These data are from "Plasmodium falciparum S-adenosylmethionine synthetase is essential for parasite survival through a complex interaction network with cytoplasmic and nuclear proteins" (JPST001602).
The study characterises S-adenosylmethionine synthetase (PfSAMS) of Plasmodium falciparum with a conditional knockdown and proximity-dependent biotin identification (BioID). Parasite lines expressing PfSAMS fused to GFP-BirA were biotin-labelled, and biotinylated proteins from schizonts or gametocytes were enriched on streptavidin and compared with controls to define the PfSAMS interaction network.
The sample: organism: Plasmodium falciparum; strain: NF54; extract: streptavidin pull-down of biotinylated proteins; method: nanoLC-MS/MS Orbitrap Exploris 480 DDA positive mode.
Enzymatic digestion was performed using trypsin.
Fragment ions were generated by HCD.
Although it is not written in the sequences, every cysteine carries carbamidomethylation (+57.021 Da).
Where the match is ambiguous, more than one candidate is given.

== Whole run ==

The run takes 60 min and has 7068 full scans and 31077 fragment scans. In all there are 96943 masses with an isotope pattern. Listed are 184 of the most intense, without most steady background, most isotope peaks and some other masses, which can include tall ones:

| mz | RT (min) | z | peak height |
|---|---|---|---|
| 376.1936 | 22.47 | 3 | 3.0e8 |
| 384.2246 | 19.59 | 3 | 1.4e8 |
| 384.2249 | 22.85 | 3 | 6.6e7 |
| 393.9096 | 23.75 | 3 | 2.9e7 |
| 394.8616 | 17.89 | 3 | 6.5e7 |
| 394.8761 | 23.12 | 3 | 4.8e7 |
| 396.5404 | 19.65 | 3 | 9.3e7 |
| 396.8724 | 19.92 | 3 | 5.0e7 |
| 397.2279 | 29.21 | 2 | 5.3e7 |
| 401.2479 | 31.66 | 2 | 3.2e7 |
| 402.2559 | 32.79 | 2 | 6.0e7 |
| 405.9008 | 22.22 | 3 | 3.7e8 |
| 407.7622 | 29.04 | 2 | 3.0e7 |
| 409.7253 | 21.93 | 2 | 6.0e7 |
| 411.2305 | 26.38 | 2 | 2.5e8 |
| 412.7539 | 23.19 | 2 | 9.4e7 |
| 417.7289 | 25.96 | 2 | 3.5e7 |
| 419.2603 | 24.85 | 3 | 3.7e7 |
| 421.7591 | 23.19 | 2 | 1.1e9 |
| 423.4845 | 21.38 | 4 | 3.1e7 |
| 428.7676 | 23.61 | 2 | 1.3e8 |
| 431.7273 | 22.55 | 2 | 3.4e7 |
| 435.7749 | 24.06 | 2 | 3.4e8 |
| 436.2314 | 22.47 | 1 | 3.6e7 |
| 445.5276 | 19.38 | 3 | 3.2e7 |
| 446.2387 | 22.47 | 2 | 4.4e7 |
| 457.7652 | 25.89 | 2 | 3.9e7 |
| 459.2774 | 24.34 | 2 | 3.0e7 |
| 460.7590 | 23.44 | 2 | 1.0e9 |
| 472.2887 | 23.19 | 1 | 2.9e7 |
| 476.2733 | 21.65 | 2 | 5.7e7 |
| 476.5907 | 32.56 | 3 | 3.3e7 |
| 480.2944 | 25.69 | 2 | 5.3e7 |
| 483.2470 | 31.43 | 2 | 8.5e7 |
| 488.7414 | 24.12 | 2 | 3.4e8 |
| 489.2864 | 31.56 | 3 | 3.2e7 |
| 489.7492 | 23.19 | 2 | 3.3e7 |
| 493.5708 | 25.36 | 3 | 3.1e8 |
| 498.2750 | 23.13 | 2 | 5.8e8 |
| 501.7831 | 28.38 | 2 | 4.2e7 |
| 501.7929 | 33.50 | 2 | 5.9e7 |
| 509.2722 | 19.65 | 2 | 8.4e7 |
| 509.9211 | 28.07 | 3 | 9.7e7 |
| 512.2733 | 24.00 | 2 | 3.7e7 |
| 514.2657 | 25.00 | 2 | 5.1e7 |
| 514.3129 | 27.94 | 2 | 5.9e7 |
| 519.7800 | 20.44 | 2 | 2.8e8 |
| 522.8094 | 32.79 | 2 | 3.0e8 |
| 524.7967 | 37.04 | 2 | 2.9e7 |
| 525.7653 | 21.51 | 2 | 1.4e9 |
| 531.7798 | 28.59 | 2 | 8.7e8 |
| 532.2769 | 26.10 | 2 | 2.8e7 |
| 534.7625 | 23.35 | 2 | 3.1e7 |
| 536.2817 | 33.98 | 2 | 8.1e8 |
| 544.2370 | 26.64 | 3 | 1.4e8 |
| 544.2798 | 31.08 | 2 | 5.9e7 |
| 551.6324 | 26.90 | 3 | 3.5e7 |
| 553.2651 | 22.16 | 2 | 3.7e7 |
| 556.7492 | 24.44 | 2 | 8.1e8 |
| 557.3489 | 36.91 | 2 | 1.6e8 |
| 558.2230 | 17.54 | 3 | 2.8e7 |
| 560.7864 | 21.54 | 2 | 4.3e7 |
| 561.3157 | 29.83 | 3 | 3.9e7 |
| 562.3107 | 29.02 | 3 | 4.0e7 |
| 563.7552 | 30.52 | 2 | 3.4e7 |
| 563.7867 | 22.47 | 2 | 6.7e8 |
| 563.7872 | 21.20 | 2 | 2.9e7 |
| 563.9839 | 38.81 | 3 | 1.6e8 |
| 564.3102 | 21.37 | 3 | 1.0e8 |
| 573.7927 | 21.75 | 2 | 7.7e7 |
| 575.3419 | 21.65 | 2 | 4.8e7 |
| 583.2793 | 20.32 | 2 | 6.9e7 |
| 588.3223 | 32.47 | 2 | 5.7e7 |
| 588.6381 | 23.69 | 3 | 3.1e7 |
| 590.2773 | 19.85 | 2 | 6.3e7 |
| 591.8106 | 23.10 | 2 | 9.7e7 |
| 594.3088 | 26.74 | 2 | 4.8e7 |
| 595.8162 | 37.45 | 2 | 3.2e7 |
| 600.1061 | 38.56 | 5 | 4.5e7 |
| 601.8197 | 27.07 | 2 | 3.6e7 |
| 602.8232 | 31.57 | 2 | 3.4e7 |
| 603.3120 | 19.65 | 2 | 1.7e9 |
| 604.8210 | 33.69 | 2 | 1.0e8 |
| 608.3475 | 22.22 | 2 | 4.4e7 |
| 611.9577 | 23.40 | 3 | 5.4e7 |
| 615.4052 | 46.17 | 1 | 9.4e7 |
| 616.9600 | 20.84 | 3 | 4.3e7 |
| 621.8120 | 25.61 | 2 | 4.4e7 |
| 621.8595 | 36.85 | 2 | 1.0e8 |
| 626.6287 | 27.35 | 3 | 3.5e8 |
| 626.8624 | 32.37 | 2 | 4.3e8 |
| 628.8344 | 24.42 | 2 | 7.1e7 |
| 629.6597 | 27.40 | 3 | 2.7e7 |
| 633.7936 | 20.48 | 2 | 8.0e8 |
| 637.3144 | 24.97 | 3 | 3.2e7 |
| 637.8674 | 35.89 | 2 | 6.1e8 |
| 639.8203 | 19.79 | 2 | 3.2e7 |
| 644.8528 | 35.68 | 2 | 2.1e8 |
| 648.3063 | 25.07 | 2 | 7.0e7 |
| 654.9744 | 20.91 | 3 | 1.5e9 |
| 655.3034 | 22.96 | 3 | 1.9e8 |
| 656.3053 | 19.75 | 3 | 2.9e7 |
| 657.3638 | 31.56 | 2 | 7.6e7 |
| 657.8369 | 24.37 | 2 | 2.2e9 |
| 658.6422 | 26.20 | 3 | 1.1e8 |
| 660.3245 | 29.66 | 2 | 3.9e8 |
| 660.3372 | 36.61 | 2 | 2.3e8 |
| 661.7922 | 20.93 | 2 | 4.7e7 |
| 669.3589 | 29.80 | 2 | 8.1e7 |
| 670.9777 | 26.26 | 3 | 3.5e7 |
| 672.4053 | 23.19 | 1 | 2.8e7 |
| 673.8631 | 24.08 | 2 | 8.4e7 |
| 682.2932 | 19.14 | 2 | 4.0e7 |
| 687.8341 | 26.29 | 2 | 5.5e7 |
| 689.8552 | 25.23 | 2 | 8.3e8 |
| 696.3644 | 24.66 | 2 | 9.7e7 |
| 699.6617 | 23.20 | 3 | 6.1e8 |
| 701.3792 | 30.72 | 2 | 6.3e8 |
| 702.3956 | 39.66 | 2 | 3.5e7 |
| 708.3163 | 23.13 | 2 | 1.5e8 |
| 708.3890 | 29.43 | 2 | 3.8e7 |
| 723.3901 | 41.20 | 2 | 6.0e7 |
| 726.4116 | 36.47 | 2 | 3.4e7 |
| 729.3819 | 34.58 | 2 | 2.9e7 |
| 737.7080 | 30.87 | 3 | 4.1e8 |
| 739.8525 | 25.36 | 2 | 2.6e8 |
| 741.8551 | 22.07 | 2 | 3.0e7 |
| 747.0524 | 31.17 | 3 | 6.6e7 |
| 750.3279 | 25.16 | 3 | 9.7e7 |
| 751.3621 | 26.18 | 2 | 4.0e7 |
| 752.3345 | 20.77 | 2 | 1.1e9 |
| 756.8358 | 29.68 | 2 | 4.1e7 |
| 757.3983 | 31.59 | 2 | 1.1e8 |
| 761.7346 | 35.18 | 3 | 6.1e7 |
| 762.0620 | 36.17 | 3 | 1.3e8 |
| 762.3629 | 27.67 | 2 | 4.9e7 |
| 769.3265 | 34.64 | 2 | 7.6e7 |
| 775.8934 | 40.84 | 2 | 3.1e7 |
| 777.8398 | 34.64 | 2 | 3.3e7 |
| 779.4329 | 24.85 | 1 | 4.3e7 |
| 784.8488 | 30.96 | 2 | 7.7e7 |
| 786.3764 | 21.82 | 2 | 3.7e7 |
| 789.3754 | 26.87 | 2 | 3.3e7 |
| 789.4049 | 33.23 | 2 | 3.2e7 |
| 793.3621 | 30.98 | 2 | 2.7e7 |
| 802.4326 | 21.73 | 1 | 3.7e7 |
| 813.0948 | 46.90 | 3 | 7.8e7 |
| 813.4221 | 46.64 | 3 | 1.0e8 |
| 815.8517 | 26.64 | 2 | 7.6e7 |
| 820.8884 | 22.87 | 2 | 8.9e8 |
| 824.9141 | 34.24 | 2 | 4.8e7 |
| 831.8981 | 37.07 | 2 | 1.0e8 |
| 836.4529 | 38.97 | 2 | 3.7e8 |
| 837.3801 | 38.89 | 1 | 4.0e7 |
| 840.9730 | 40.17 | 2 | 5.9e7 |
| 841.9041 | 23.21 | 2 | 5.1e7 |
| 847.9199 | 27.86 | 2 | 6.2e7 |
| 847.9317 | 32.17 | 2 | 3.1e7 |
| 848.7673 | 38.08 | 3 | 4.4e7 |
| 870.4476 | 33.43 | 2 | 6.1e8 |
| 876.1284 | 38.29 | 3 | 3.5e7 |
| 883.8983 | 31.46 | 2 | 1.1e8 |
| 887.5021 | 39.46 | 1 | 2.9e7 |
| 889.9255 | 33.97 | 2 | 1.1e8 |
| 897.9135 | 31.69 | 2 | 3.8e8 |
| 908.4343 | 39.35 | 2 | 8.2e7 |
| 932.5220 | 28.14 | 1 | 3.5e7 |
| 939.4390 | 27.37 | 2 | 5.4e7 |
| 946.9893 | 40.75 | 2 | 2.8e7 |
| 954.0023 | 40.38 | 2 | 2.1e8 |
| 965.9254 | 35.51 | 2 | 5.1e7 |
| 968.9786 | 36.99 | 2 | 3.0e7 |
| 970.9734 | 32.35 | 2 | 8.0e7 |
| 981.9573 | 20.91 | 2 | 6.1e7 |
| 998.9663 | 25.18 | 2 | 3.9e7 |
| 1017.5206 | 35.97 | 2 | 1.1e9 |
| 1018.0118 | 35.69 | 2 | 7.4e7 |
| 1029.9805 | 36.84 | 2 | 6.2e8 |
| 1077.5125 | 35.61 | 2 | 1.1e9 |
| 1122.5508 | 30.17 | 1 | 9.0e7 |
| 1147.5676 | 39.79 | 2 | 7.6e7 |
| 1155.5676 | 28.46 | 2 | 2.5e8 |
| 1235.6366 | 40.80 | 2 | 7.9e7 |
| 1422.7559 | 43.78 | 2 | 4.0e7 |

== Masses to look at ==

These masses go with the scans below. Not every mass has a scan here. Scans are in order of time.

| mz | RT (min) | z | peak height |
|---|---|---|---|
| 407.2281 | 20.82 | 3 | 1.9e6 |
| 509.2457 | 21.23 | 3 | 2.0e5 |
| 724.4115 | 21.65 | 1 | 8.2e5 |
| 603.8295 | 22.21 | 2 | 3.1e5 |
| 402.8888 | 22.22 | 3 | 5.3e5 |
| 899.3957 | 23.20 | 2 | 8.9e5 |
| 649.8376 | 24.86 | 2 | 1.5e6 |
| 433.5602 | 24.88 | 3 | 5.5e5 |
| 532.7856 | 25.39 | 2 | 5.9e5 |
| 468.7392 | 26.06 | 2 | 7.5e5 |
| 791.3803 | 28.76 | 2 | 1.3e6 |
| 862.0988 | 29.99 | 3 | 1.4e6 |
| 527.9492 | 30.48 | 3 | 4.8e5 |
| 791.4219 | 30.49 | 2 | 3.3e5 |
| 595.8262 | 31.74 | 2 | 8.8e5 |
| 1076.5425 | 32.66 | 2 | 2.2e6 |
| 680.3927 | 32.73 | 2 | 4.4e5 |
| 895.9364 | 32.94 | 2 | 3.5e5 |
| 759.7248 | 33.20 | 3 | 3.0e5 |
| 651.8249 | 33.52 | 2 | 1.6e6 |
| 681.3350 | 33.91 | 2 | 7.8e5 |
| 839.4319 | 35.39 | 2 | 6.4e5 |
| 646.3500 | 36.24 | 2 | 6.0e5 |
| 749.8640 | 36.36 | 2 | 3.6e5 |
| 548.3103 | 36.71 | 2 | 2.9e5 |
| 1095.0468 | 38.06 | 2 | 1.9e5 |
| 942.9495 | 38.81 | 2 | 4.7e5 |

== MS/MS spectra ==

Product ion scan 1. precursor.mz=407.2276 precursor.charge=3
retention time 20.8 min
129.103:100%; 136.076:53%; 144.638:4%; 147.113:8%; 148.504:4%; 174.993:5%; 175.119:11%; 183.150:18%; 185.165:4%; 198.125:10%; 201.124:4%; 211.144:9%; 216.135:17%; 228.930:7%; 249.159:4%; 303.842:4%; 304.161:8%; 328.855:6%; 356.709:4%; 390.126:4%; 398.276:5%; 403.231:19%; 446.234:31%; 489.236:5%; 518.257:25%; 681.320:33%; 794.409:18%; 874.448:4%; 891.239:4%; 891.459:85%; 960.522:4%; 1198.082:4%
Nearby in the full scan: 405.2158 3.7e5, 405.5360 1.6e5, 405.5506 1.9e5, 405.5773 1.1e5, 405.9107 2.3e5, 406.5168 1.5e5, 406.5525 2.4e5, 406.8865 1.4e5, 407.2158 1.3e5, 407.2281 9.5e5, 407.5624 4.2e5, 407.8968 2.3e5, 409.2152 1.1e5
Interpretation: ISKPLYDVER (confident)
Labelled peaks:
m/z 175.12: y1
m/z 304.16: y2
m/z 403.23: y3
m/z 518.26: y4
m/z 681.32: y5
m/z 794.41: y6
m/z 891.46: y7
m/z 446.23: y7 2+
m/z 201.12: b2
m/z 183.15: int PL-CO
m/z 198.13: int SK-H2O
m/z 211.14: int PL
m/z 216.14: int SK
m/z 489.24: int PLYD
m/z 136.08: imm Y

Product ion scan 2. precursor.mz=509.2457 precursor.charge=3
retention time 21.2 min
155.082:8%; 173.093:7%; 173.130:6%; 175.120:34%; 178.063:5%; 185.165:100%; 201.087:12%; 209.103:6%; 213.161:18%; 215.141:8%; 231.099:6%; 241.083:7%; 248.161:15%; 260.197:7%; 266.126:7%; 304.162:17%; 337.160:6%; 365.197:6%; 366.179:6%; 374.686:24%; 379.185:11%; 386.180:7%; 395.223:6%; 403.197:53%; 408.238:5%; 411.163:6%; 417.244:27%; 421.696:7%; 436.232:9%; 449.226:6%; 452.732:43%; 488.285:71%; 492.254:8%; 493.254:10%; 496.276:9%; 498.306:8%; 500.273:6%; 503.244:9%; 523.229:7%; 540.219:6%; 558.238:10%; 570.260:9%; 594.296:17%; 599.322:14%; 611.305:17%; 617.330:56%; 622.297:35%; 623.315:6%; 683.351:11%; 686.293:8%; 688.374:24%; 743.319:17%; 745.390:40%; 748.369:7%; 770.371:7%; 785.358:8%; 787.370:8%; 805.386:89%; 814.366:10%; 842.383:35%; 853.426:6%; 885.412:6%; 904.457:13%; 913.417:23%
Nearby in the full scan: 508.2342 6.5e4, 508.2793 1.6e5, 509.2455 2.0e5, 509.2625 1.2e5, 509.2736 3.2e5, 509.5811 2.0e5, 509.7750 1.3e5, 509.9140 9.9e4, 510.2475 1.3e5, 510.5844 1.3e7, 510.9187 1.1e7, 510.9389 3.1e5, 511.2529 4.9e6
Interpretation: no reliable match

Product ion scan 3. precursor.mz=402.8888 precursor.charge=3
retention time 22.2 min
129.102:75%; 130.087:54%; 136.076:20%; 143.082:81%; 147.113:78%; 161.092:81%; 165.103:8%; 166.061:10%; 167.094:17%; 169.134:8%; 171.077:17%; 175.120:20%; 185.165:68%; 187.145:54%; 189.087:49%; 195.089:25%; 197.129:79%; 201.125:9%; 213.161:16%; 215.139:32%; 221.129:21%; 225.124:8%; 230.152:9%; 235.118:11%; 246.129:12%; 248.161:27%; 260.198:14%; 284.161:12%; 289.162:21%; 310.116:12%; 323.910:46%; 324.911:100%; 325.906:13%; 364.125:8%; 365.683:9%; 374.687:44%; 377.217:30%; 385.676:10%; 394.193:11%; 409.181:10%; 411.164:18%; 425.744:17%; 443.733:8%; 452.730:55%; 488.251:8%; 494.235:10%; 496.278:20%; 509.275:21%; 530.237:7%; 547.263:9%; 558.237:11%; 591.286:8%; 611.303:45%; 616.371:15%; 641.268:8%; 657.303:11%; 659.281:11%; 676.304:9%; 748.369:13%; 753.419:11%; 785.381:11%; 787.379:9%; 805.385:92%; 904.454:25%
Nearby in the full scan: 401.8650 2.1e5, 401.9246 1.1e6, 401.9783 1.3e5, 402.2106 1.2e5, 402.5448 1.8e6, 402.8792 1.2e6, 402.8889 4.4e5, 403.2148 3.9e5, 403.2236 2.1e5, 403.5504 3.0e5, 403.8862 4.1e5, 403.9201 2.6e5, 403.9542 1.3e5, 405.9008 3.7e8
Interpretation: ELNPHLNELK (confident)
Labelled peaks:
m/z 147.11: y1
m/z 260.20: y2
m/z 616.37: y5
m/z 753.42: y6
m/z 377.22: y6 2+
m/z 425.74: y7 2+
m/z 591.29: b5
m/z 129.10: y1-H2O
m/z 130.09: y1-NH3
m/z 225.12: b2-H2O
m/z 215.14: a2
Probable second peptide in the scan: STLVGHDTFTK [z=3] - b2 189.09, y2 248.16, y4 496.28, y5 611.30, y7 805.39, y8 904.45

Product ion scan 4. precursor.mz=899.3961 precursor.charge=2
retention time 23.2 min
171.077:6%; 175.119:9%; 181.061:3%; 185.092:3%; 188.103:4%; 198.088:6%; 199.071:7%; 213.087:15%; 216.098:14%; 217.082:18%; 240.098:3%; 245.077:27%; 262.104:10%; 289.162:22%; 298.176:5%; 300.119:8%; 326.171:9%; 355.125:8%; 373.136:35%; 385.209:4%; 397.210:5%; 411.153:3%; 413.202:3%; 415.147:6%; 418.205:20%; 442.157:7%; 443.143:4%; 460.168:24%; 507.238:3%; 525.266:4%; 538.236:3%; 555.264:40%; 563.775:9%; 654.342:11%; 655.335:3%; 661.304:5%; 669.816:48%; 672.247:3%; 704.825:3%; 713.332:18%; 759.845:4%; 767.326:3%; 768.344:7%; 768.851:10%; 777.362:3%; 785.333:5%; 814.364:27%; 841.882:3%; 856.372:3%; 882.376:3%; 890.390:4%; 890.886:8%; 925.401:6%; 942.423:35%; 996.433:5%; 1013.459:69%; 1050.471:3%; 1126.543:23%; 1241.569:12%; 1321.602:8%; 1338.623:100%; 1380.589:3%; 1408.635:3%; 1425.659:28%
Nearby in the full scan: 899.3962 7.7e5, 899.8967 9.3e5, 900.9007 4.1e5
Interpretation: DEQSPDIAQCVHENR (confident)
Labelled peaks:
m/z 175.12: y1
m/z 289.16: y2
m/z 418.21: y3
m/z 555.26: y4
m/z 814.36: y6
m/z 942.42: y7
m/z 1013.46: y8
m/z 507.24: y8 2+
m/z 1126.54: y9
m/z 563.78: y9 2+
m/z 1241.57: y10
m/z 1338.62: y11
m/z 669.82: y11 2+
m/z 1425.66: y12
m/z 713.33: y12 2+
m/z 777.36: y13 2+
m/z 841.88: y14 2+
m/z 245.08: b2
m/z 373.14: b3
m/z 460.17: b4
m/z 672.25: b6
m/z 785.33: b7
m/z 856.37: b8
m/z 1380.59: b12
m/z 538.24: y4-NH3
m/z 925.40: y7-NH3
m/z 996.43: y8-NH3
m/z 1321.60: y11-NH3
m/z 661.30: y11-NH3 2+
m/z 1408.64: y12-NH3
m/z 704.83: y12-NH3 2+
m/z 768.85: y13-NH3 2+
m/z 355.13: b3-H2O
m/z 442.16: b4-H2O
m/z 443.14: b4-NH3
m/z 767.33: b7-H2O
m/z 217.08: a2
m/z 890.39: prec-H2O 2+
m/z 890.89: prec-NH3 2+
m/z 185.09: int SP
m/z 188.10: int QS-CO
m/z 198.09: int QS-H2O
m/z 213.09: int PD
m/z 216.10: int QS
m/z 300.12: int SPD
m/z 326.17: int PDI
m/z 397.21: int PDIA
m/z 413.20: int SPDI
m/z 525.27: int PDIAQ

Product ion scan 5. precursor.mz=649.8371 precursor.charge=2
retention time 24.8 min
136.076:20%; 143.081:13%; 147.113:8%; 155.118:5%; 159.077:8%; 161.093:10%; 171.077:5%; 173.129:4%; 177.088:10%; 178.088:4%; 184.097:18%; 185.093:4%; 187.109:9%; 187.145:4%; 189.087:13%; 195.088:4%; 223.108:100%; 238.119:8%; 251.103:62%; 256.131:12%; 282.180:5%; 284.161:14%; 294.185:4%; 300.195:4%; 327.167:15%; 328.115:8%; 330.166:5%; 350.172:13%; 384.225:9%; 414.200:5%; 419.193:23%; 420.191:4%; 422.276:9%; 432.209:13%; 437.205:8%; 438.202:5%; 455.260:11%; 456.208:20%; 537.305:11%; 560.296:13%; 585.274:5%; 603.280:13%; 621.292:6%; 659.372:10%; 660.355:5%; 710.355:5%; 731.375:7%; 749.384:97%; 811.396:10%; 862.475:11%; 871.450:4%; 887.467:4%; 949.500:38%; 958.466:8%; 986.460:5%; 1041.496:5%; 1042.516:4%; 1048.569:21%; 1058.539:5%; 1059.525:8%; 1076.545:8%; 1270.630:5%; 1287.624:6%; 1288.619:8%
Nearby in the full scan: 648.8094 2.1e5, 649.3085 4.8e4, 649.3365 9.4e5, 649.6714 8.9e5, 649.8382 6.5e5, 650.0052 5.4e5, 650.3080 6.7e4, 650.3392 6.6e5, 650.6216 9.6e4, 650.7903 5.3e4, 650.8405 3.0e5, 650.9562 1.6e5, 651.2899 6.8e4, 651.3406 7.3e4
Interpretation: SYVSIPDDKFK (confident)
Labelled peaks:
m/z 147.11: y1
m/z 294.19: y2
m/z 422.28: y3
m/z 537.31: y4
m/z 749.38: y6
m/z 862.48: y7
m/z 949.50: y8
m/z 1048.57: y9
m/z 251.10: b2
m/z 350.17: b3
m/z 437.21: b4
m/z 731.38: y6-H2O
m/z 419.19: b4-H2O
m/z 223.11: a2
m/z 187.11: int VS
m/z 282.18: int VSI-H2O
m/z 300.20: int VSI
m/z 328.12: int PDD
m/z 456.21: int PDDK
m/z 603.28: int PDDKF
m/z 136.08: imm Y

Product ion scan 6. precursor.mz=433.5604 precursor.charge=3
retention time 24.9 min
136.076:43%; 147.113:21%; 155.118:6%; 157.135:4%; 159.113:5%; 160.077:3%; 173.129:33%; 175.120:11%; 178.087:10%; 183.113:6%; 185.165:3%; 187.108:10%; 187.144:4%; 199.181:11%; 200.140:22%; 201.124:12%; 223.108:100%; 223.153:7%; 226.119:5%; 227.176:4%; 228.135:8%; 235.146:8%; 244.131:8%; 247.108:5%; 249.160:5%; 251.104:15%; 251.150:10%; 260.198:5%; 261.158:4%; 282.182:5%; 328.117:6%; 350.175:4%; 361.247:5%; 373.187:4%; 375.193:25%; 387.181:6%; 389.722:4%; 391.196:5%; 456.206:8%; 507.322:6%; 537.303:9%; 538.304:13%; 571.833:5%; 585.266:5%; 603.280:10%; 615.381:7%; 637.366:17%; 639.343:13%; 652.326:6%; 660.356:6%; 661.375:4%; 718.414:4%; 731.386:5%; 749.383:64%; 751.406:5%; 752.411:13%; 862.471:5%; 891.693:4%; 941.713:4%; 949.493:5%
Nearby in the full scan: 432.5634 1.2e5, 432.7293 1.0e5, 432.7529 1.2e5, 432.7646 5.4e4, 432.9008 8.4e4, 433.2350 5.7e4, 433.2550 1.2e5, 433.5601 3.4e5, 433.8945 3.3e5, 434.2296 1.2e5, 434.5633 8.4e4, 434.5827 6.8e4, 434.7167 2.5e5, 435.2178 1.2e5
Same neutral mass as scan 5, in a different charge state and at about the same time. Shared peaks include that scan's b2, b3, y1, y4, y6, y7 and y8.
Interpretation: SYVSIPDDKFK (confident)
Labelled peaks:
m/z 147.11: y1
m/z 537.30: y4
m/z 652.33: y5
m/z 749.38: y6
m/z 375.19: y6 2+
m/z 862.47: y7
m/z 949.49: y8
m/z 251.10: b2
m/z 350.18: b3
m/z 731.39: y6-H2O
m/z 223.11: a2
m/z 159.11: int VS-CO
m/z 173.13: int SI-CO
m/z 183.11: int SI-H2O
m/z 187.11: int VS
m/z 201.12: int SI
m/z 244.13: int DK
m/z 328.12: int PDD
m/z 391.20: int DKF
m/z 456.21: int PDDK
m/z 603.28: int PDDKF
m/z 136.08: imm Y

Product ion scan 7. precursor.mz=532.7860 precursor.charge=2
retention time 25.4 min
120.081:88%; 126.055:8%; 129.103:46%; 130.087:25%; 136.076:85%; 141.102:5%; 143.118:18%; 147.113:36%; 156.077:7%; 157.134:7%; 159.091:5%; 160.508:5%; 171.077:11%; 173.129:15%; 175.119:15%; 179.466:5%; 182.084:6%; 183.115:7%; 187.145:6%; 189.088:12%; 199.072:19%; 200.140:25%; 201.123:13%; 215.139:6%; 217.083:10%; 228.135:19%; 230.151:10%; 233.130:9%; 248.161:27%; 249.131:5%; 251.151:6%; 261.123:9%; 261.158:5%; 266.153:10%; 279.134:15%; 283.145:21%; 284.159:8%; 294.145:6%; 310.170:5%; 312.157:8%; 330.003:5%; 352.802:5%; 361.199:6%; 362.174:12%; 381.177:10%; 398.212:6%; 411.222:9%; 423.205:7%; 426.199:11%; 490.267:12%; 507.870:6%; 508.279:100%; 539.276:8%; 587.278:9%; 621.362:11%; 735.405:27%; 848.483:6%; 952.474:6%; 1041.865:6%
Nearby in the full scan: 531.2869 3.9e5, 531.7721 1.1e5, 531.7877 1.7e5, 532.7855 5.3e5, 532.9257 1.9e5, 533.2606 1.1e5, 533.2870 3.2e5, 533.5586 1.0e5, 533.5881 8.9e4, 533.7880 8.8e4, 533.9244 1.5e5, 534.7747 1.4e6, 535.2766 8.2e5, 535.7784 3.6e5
Interpretation: ESINIPYTK (confident)
Labelled peaks:
m/z 147.11: y1
m/z 248.16: y2
m/z 411.22: y3
m/z 508.28: y4
m/z 621.36: y5
m/z 735.41: y6
m/z 848.48: y7
m/z 217.08: b2
m/z 129.10: y1-H2O
m/z 130.09: y1-NH3
m/z 230.15: y2-H2O
m/z 490.27: y4-H2O
m/z 199.07: b2-H2O
m/z 312.16: b3-H2O
m/z 426.20: b4-H2O
m/z 539.28: b5-H2O
m/z 189.09: a2
m/z 173.13: int SI-CO
m/z 183.12: int SI-H2O
m/z 200.14: int IN-CO
m/z 201.12: int SI
m/z 228.14: int IN
m/z 233.13: int PY-CO
m/z 261.12: int PY
m/z 362.17: int PYT
m/z 136.08: imm Y

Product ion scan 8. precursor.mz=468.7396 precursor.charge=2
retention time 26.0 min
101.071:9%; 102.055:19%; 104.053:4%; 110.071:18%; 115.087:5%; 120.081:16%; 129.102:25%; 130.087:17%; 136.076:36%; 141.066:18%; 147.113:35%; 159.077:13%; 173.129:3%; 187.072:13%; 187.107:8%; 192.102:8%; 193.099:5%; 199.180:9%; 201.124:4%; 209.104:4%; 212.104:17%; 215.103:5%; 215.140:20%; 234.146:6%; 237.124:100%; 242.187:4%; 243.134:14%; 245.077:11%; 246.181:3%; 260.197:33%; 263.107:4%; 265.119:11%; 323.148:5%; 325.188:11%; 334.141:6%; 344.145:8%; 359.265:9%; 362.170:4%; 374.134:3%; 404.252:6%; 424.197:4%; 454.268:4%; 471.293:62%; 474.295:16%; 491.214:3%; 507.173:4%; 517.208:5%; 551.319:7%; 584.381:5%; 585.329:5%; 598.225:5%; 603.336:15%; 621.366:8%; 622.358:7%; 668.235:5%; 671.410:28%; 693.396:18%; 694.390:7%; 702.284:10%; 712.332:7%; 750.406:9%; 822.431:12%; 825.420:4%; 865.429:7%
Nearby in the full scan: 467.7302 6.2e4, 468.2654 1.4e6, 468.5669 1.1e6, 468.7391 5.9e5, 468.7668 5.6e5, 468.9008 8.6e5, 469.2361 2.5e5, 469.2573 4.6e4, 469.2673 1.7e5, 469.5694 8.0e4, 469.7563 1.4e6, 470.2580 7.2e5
Interpretation: ADEFDVIK (confident)
Labelled peaks:
m/z 147.11: y1
m/z 260.20: y2
m/z 359.27: y3
m/z 474.30: y4
m/z 621.37: y5
m/z 750.41: y6
m/z 865.43: y7
m/z 187.07: b2
m/z 129.10: y1-H2O
m/z 130.09: y1-NH3
m/z 242.19: y2-H2O
m/z 159.08: a2
m/z 362.17: int FDV
m/z 491.21: int EFDV
m/z 507.17: int DEFD
m/z 102.06: imm E
m/z 120.08: imm F

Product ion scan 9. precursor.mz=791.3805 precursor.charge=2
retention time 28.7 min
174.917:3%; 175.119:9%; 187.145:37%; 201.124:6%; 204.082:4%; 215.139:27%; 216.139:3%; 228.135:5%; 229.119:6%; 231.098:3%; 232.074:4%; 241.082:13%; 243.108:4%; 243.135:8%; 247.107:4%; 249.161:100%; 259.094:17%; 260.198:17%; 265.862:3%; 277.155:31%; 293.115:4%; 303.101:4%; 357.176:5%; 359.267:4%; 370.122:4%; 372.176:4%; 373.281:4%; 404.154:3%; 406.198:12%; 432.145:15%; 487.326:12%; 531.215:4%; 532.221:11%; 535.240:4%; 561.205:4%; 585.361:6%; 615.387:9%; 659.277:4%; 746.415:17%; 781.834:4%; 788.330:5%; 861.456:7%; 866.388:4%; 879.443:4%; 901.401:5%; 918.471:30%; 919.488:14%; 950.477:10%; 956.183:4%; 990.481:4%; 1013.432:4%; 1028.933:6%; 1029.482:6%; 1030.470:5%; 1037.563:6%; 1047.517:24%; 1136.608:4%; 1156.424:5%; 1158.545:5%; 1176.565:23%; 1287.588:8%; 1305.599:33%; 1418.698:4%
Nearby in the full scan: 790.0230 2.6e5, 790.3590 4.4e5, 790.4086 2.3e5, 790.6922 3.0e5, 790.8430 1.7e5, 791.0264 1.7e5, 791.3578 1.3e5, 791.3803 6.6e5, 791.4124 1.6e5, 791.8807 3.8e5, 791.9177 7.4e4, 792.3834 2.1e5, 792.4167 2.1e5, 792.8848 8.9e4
Interpretation: YLEEEGDMQNIIK (confident)
Labelled peaks:
m/z 260.20: y2
m/z 373.28: y3
m/z 487.33: y4
m/z 615.39: y5
m/z 746.42: y6
m/z 861.46: y7
m/z 918.47: y8
m/z 1047.52: y9
m/z 1176.57: y10
m/z 1305.60: y11
m/z 1418.70: y12
m/z 277.16: b2
m/z 406.20: b3
m/z 535.24: b4
m/z 1030.47: y9-NH3
m/z 1158.55: y10-H2O
m/z 1287.59: y11-H2O
m/z 249.16: a2
m/z 215.14: int LE-CO
m/z 228.14: int NI
m/z 231.10: int EE-CO
m/z 241.08: int EE-H2O
m/z 243.11: int QN
m/z 243.14: int LE
m/z 259.09: int EE
m/z 372.18: int LEE

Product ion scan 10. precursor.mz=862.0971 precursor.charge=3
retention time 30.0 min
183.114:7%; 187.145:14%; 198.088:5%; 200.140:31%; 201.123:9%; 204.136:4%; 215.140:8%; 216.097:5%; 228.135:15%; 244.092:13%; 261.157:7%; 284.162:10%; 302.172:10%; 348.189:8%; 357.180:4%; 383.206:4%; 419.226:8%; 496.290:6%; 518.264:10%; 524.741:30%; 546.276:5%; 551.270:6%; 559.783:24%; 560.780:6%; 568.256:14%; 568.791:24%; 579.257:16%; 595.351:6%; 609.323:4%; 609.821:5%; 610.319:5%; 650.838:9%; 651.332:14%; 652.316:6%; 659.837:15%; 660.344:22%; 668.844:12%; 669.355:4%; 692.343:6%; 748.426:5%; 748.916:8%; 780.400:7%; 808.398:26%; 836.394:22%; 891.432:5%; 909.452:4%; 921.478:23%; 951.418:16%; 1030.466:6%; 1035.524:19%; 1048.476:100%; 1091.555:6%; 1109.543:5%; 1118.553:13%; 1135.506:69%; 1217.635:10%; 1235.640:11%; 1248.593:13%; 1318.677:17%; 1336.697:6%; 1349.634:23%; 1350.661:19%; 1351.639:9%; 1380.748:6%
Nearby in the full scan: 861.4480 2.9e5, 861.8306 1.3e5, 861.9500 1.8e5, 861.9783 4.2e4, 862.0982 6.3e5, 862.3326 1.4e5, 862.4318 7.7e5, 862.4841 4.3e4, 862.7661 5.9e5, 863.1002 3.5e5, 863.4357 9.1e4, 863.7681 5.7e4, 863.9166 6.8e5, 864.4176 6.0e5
Interpretation: NLEGHTGVLNTVTISPDGSLCASGGK (confident)
Labelled peaks:
m/z 204.14: y2
m/z 261.16: y3
m/z 348.19: y4
m/z 419.23: y5
m/z 579.26: y6
m/z 692.34: y7
m/z 836.39: y9
m/z 951.42: y10
m/z 1048.48: y11
m/z 524.74: y11 2+
m/z 1135.51: y12
m/z 568.26: y12 2+
m/z 1248.59: y13
m/z 1349.63: y14
m/z 228.14: b2
m/z 357.18: b3
m/z 808.40: b8
m/z 921.48: b9
m/z 1035.52: b10
m/z 518.26: b10 2+
m/z 568.79: b11 2+
m/z 1235.64: b12
m/z 1336.70: b13
m/z 668.84: b13 2+
m/z 1030.47: y11-H2O
m/z 1118.55: b11-H2O
m/z 559.78: b11-H2O 2+
m/z 1217.64: b12-H2O
m/z 609.32: b12-H2O 2+
m/z 1318.68: b13-H2O
m/z 659.84: b13-H2O 2+
m/z 200.14: a2
m/z 780.40: a8
m/z 183.11: int TV-H2O
m/z 187.15: int TI-CO
m/z 198.09: int NT-H2O
m/z 201.12: int TV
m/z 215.14: int TI
m/z 216.10: int NT
m/z 284.16: int TVT-H2O
m/z 302.17: int TVT
m/z 609.82: b12-H2O 2+ 13C
m/z 610.32: b12-H2O 2+ 13C2
m/z 660.34: b13-H2O 2+ 13C

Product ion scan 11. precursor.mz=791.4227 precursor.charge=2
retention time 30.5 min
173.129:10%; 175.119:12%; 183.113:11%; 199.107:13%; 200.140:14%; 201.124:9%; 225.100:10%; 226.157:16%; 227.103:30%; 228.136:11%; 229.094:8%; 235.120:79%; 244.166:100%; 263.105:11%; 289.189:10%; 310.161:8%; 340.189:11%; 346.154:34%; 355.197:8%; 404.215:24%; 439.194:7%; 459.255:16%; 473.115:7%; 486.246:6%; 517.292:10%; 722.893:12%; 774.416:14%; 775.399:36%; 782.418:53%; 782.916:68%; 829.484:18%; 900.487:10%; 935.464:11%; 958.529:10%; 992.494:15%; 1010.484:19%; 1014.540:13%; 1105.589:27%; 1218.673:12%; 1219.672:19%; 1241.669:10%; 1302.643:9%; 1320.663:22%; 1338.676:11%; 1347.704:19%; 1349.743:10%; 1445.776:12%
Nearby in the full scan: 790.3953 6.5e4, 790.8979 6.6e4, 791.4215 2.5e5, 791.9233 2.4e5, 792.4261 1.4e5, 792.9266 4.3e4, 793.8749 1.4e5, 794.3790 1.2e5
Interpretation: HPEIFESLGISQPK (confident)
Labelled peaks:
m/z 244.17: y2
m/z 459.26: y4
m/z 829.48: y8
m/z 958.53: y9
m/z 1105.59: y10
m/z 1218.67: y11
m/z 1347.70: y12
m/z 722.89: y13 2+
m/z 235.12: b2
m/z 1010.48: b9
m/z 1338.68: b12
m/z 226.16: y2-H2O
m/z 355.20: y3-NH3
m/z 346.15: b3-H2O
m/z 935.46: b8-H2O
m/z 992.49: b9-H2O
m/z 1320.66: b12-H2O
m/z 782.42: prec-H2O 2+
m/z 782.92: prec-NH3 2+
m/z 173.13: int SL-CO
m/z 183.11: int SL-H2O
m/z 199.11: int PE-CO
m/z 201.12: int SL
m/z 227.10: int PE
m/z 340.19: int PEI

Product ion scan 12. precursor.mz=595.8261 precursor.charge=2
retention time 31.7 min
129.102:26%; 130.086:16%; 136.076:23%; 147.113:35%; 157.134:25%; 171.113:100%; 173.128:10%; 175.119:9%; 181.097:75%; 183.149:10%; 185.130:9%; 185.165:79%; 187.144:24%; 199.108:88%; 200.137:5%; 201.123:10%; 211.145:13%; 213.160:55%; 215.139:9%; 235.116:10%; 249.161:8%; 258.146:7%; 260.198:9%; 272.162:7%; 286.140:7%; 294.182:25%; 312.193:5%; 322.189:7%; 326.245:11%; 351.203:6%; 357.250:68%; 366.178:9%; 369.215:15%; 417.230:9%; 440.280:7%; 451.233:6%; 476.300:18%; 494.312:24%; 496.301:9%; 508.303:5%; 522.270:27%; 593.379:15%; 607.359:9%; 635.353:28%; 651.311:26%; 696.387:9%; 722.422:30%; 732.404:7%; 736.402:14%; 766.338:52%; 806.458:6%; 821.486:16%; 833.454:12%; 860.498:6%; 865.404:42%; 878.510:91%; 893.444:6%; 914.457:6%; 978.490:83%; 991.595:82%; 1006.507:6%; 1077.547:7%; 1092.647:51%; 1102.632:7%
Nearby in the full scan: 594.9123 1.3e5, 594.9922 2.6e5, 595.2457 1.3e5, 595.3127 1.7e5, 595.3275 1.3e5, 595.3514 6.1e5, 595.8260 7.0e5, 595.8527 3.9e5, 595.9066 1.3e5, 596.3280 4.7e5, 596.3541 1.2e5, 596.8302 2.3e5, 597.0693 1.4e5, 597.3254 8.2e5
Interpretation: IVLVDAEEFR (confident)
Labelled peaks:
m/z 175.12: y1
m/z 322.19: y2
m/z 451.23: y3
m/z 651.31: y5
m/z 766.34: y6
m/z 865.40: y7
m/z 978.49: y8
m/z 213.16: b2
m/z 326.25: b3
m/z 185.17: a2
m/z 286.14: int VDA

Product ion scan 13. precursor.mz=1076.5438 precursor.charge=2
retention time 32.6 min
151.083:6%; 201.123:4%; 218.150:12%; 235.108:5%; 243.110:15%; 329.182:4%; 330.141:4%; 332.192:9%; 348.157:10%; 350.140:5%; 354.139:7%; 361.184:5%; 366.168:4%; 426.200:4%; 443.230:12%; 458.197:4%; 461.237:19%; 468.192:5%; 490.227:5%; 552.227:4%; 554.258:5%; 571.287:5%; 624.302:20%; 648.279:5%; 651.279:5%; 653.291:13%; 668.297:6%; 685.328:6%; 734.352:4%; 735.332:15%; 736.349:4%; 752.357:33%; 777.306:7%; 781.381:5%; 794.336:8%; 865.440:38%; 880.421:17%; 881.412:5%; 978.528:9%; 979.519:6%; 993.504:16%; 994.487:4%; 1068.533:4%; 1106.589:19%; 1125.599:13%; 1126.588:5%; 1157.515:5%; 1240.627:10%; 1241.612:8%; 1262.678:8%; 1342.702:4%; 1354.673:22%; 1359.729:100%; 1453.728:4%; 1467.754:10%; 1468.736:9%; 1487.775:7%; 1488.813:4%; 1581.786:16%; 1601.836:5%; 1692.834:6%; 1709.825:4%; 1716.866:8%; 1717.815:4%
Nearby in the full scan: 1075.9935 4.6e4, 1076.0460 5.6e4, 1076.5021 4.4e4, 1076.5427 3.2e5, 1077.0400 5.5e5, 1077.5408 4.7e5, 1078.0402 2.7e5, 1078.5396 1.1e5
Interpretation: LSNQQNLNDFIIQYNEAK (confident)
Labelled peaks:
m/z 218.15: y2
m/z 461.24: y4
m/z 624.30: y5
m/z 752.36: y6
m/z 865.44: y7
m/z 978.53: y8
m/z 1125.60: y9
m/z 1240.63: y10
m/z 1354.67: y11
m/z 1467.75: y12
m/z 1581.79: y13
m/z 1709.83: y14
m/z 201.12: b2
m/z 443.23: b4
m/z 571.29: b5
m/z 685.33: b6
m/z 329.18: y3-H2O
m/z 734.35: y6-H2O
m/z 735.33: y6-NH3
m/z 1692.83: y14-NH3
m/z 426.20: b4-NH3
m/z 554.26: b5-NH3
m/z 668.30: b6-NH3
m/z 781.38: b7-NH3
m/z 1157.52: b10-NH3
m/z 243.11: int NQ
m/z 330.14: int SNQ

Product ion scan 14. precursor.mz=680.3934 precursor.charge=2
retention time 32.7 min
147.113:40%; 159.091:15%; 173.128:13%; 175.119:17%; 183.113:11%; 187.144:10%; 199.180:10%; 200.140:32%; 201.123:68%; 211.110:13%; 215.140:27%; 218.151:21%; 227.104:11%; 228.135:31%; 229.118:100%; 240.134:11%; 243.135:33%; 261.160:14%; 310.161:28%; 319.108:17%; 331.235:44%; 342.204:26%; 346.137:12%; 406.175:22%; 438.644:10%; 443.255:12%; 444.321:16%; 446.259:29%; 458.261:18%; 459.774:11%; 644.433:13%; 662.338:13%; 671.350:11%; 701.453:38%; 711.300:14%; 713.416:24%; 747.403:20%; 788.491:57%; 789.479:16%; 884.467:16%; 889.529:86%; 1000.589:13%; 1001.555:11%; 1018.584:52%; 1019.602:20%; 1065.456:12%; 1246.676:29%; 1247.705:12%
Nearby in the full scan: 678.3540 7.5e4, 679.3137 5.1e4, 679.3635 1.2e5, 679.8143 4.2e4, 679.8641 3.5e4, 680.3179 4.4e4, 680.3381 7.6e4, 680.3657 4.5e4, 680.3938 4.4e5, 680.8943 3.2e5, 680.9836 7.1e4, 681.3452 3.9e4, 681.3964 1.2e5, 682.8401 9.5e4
Interpretation: IDLETSGSLIIAK (confident)
Labelled peaks:
m/z 147.11: y1
m/z 218.15: y2
m/z 331.24: y3
m/z 444.32: y4
m/z 644.43: y6
m/z 701.45: y7
m/z 788.49: y8
m/z 889.53: y9
m/z 1018.58: y10
m/z 1246.68: y12
m/z 229.12: b2
m/z 342.20: b3
m/z 200.14: y2-H2O
m/z 1001.56: y10-NH3
m/z 211.11: b2-H2O
m/z 201.12: a2
m/z 215.14: int LE-CO
m/z 243.14: int LE

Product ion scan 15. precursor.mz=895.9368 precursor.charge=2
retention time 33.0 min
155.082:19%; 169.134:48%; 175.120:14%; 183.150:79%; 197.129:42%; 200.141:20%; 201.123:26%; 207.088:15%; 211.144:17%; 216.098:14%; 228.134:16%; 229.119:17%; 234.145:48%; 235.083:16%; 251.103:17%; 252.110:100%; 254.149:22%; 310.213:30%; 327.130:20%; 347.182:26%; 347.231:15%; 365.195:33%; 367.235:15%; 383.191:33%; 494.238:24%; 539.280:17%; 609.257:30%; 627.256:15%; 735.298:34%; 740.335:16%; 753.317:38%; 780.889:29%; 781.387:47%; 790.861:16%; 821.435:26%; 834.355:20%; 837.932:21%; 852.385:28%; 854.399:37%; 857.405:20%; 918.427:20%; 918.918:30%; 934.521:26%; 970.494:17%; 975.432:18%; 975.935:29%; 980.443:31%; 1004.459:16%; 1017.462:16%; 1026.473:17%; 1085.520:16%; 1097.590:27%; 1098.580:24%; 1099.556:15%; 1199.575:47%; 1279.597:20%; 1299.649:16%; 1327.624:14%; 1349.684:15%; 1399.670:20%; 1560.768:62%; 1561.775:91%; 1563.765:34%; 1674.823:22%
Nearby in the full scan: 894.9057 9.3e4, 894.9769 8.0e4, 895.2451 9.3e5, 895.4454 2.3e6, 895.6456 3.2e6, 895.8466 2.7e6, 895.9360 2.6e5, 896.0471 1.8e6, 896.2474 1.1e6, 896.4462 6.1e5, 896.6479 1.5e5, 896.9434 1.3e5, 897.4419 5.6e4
Interpretation: EVYSINDINEYYIR (probable)
Labelled peaks:
m/z 175.12: y1
m/z 857.41: y6
m/z 970.49: y7
m/z 1085.52: y8
m/z 1199.58: y9
m/z 1399.67: y11
m/z 229.12: b2
m/z 201.12: a2

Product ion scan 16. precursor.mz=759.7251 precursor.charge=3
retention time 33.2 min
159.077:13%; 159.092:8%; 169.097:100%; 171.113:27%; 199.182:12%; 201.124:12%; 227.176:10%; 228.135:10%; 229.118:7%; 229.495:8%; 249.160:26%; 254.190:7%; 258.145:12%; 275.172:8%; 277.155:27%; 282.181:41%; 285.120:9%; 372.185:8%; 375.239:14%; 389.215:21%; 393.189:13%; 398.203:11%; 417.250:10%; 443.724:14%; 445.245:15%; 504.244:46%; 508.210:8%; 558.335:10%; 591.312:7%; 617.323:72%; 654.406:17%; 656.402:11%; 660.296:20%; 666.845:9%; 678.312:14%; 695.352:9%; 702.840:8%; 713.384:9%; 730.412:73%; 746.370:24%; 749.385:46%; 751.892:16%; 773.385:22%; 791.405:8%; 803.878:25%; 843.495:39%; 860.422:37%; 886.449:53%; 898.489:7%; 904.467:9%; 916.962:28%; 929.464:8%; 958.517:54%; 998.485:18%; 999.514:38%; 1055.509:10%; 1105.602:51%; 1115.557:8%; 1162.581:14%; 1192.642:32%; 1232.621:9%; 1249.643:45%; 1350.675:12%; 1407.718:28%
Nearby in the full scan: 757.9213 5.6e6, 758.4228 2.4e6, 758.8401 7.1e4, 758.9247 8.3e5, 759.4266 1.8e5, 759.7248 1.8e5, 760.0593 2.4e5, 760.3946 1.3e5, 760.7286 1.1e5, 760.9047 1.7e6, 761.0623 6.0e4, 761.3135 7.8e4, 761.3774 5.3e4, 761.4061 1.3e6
Interpretation: PAIYLLDSGGQYLHGTTDVTR (confident)
Labelled peaks:
m/z 375.24: y3
m/z 591.31: y5
m/z 749.39: y7
m/z 886.45: y8
m/z 443.72: y8 2+
m/z 999.51: y9
m/z 1162.58: y10
m/z 702.84: y13 2+
m/z 746.37: y14 2+
m/z 803.88: y15 2+
m/z 860.42: y16 2+
m/z 916.96: y17 2+
m/z 998.49: y18 2+
m/z 169.10: b2
m/z 282.18: b3
m/z 445.25: b4
m/z 558.34: b5
m/z 1115.56: b11
m/z 254.19: a3
m/z 417.25: a4

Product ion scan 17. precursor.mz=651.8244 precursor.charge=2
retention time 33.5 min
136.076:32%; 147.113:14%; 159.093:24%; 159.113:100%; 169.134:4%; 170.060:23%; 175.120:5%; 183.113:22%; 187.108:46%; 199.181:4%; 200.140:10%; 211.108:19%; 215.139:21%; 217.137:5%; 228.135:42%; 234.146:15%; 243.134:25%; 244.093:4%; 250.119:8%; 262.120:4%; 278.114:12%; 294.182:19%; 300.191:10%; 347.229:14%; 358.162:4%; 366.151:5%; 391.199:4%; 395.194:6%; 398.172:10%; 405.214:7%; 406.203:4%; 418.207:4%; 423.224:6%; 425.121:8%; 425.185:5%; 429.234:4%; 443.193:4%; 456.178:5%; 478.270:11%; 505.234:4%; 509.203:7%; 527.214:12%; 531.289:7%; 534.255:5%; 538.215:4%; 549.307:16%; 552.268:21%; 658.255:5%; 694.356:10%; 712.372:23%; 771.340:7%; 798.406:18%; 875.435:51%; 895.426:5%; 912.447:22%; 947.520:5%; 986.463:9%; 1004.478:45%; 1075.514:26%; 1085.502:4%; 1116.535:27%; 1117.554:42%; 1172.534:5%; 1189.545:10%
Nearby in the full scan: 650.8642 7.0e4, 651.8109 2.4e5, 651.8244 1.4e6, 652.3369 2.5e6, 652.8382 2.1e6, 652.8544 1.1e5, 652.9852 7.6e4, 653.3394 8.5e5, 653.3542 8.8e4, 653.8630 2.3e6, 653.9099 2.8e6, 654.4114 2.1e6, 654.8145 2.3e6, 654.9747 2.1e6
Interpretation: LNYNFVEEFK (confident)
Labelled peaks:
m/z 147.11: y1
m/z 294.18: y2
m/z 423.22: y3
m/z 552.27: y4
m/z 798.41: y6
m/z 912.45: y7
m/z 1075.51: y8
m/z 1189.55: y9
m/z 228.14: b2
m/z 391.20: b3
m/z 405.21: y3-H2O
m/z 534.26: y4-H2O
m/z 895.43: y7-NH3
m/z 1172.53: y9-NH3
m/z 211.11: b2-NH3
m/z 200.14: a2
m/z 358.16: int VEE
m/z 425.19: int YNF
m/z 505.23: int FVEE
m/z 136.08: imm Y
Probable second peptide in the scan: SVIEYYAMLSK [z=2] - b2 187.11, y2 234.15, b3 300.19, y3 347.23, b4 429.23, y4 478.27, y5 549.31, y6 712.37, y7 875.44, y8 1004.48

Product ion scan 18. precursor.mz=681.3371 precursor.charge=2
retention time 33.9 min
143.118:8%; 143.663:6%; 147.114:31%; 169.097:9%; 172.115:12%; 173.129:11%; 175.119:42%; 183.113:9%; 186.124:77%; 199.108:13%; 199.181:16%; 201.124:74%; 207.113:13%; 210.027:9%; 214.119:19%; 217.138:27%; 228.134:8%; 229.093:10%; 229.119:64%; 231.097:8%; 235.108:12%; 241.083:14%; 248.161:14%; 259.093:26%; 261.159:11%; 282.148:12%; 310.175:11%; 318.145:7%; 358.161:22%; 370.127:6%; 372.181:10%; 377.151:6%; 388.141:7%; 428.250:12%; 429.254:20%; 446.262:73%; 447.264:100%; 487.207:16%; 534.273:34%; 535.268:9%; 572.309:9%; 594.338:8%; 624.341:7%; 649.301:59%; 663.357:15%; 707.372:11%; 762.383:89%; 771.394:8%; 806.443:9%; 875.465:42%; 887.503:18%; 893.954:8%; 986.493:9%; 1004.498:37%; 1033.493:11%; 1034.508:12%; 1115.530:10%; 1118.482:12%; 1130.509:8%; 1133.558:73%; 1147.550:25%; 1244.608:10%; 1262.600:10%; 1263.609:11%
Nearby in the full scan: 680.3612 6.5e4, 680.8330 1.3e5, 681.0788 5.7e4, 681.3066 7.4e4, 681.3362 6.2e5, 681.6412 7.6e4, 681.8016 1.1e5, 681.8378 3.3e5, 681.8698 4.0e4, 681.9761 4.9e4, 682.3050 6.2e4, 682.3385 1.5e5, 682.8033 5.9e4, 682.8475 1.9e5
Interpretation: VEEEIIDMIDR (confident)
Labelled peaks:
m/z 175.12: y1
m/z 534.27: y4
m/z 649.30: y5
m/z 762.38: y6
m/z 875.47: y7
m/z 1004.50: y8
m/z 1133.56: y9
m/z 1262.60: y10
m/z 229.12: b2
m/z 358.16: b3
m/z 487.21: b4
m/z 986.49: y8-H2O
m/z 1115.53: y9-H2O
m/z 201.12: a2
m/z 231.10: int EE-CO
m/z 241.08: int EE-H2O
m/z 259.09: int EE
m/z 1263.61: y10 13C

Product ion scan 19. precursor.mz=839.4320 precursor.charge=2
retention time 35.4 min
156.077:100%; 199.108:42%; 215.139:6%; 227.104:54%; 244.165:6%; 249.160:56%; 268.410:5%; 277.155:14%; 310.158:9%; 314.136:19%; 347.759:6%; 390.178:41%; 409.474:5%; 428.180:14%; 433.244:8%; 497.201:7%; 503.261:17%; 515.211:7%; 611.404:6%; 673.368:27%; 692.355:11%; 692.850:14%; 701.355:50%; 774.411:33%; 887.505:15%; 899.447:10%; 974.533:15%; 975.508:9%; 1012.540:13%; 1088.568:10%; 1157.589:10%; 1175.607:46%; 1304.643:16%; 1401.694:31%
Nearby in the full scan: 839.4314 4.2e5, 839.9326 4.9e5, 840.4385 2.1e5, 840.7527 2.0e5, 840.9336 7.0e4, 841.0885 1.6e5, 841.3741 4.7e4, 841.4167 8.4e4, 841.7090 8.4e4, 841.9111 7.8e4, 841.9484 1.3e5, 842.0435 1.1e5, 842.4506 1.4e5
Interpretation: LYPESNSLTGLIYAH (confident)
Labelled peaks:
m/z 156.08: y1
m/z 390.18: y3
m/z 503.26: y4
m/z 673.37: y6
m/z 774.41: y7
m/z 887.51: y8
m/z 974.53: y9
m/z 1088.57: y10
m/z 1304.64: y12
m/z 1401.69: y13
m/z 701.36: y13 2+
m/z 277.16: b2
m/z 1175.61: b11
m/z 692.36: y13-H2O 2+
m/z 692.85: y13-NH3 2+
m/z 1157.59: b11-H2O
m/z 249.16: a2
m/z 199.11: int PE-CO
m/z 215.14: int LT
m/z 227.10: int PE
m/z 314.14: int PES
m/z 428.18: int PESN
m/z 515.21: int PESNS

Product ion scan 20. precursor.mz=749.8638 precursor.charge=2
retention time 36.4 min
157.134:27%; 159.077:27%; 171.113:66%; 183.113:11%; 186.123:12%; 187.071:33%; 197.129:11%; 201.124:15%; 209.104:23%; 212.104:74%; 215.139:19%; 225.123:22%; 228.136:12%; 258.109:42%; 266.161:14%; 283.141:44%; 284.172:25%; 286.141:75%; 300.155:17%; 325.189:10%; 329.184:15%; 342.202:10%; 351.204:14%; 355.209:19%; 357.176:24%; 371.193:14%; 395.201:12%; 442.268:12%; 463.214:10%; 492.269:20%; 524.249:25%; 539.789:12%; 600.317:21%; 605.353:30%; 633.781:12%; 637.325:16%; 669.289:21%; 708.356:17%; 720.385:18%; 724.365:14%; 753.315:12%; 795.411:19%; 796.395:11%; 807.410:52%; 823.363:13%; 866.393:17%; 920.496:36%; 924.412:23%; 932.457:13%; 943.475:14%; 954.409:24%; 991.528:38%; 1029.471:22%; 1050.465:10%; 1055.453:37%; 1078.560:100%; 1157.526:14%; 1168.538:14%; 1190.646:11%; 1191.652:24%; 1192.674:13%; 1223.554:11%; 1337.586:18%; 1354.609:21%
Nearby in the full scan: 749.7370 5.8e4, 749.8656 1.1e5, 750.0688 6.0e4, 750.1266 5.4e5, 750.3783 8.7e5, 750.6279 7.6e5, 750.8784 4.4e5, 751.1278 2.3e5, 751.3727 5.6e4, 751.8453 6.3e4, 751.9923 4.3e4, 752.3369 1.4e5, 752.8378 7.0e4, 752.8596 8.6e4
Interpretation: (+42.01)-SIVQYINDEGYR (probable)
Labelled peaks:
m/z 395.20: y3
m/z 524.25: y4
m/z 753.32: y6
m/z 866.39: y7
m/z 1029.47: y8
m/z 1157.53: y9
m/z 342.20: b3
m/z 225.12: b2-H2O
m/z 215.14: a2

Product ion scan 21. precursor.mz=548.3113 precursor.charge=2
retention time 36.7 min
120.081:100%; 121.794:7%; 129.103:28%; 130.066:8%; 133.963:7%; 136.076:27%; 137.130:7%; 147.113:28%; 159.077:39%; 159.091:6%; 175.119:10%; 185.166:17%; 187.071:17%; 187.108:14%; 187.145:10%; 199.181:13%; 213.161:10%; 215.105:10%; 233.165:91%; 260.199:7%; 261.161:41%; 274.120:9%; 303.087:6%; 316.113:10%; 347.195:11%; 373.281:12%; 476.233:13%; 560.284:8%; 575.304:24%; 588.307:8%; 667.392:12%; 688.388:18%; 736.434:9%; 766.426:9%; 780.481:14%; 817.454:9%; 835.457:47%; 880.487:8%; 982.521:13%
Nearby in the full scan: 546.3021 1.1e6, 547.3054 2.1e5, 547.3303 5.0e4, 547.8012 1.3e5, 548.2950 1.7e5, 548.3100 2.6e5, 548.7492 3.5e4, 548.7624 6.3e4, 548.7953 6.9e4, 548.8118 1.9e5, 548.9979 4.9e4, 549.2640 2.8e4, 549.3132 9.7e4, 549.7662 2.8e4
Interpretation: LFFLVEAEK (confident)
Labelled peaks:
m/z 147.11: y1
m/z 347.20: y3
m/z 476.23: y4
m/z 575.30: y5
m/z 688.39: y6
m/z 835.46: y7
m/z 982.52: y8
m/z 261.16: b2
m/z 129.10: y1-H2O
m/z 817.45: y7-H2O
m/z 233.17: a2
m/z 185.17: int LV-CO
m/z 213.16: int LV
m/z 120.08: imm F

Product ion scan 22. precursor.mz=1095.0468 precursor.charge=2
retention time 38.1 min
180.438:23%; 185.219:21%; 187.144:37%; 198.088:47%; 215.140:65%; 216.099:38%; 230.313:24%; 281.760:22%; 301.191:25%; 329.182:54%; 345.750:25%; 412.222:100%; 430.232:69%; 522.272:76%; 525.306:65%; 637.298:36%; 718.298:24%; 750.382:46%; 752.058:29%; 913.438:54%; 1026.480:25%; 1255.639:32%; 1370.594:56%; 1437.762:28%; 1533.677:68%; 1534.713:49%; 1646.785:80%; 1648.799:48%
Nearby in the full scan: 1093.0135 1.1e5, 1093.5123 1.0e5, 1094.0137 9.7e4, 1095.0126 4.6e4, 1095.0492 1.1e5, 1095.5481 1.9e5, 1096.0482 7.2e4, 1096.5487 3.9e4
Interpretation: TLNTILYDNDIYLDNFNK (confident)
Labelled peaks:
m/z 522.27: y4
m/z 637.30: y5
m/z 750.38: y6
m/z 913.44: y7
m/z 1533.68: y12
m/z 1646.79: y13
m/z 215.14: b2
m/z 329.18: b3
m/z 430.23: b4
m/z 412.22: b4-H2O
m/z 525.31: b5-H2O
m/z 187.14: a2
m/z 301.19: a3
m/z 198.09: int NT-H2O
m/z 216.10: int NT

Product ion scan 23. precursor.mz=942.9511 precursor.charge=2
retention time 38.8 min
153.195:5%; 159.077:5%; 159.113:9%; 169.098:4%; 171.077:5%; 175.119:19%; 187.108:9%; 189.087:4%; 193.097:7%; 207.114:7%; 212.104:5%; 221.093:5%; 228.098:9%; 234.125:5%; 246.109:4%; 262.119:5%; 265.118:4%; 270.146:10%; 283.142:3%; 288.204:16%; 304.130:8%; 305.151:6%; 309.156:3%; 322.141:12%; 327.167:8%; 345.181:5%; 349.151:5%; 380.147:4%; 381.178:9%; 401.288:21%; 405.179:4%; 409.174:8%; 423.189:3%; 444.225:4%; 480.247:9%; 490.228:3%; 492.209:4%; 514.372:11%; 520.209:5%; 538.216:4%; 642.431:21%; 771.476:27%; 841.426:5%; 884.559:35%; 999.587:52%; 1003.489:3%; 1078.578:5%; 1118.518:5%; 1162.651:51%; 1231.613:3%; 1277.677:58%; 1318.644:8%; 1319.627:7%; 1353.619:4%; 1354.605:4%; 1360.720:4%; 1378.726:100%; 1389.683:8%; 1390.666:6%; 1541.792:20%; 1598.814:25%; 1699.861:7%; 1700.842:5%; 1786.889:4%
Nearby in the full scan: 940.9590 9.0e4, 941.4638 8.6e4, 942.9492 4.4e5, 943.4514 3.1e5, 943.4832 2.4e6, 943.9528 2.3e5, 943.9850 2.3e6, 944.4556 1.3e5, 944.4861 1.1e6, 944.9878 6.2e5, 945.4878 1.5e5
Interpretation: SFNFASLDENIEEEIK (probable)
Labelled peaks:
m/z 1003.49: y8
m/z 1118.52: y9
m/z 1231.61: y10
m/z 1318.64: y11
m/z 1389.68: y12
m/z 349.15: b3
m/z 207.11: a2

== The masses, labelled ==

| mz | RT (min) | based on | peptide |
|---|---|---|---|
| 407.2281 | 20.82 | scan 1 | ISKPLYDVER |
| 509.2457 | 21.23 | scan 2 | unassigned |
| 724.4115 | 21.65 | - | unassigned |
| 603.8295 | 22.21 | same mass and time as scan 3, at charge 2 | ELNPHLNELK |
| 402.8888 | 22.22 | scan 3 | ELNPHLNELK |
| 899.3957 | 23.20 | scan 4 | DEQSPDIAQCVHENR |
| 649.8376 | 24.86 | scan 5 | SYVSIPDDKFK |
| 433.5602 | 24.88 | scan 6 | SYVSIPDDKFK |
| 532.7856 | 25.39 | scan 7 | ESINIPYTK |
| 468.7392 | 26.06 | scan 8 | ADEFDVIK |
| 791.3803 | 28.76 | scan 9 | YLEEEGDMQNIIK |
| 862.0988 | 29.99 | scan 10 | NLEGHTGVLNTVTISPDGSLCASGGK |
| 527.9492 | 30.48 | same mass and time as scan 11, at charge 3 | HPEIFESLGISQPK |
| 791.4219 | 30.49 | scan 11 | HPEIFESLGISQPK |
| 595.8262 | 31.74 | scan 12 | IVLVDAEEFR |
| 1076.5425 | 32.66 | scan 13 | LSNQQNLNDFIIQYNEAK |
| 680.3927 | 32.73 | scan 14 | IDLETSGSLIIAK |
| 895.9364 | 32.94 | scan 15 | EVYSINDINEYYIR |
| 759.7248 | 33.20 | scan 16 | PAIYLLDSGGQYLHGTTDVTR |
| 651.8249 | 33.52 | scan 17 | LNYNFVEEFK |
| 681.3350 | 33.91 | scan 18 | VEEEIIDMIDR |
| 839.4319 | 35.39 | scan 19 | LYPESNSLTGLIYAH |
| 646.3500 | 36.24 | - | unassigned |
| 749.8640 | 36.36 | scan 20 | (+42.01)-SIVQYINDEGYR |
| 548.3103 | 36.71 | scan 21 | LFFLVEAEK |
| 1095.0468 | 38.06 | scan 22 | TLNTILYDNDIYLDNFNK |
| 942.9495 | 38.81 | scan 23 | SFNFASLDENIEEEIK |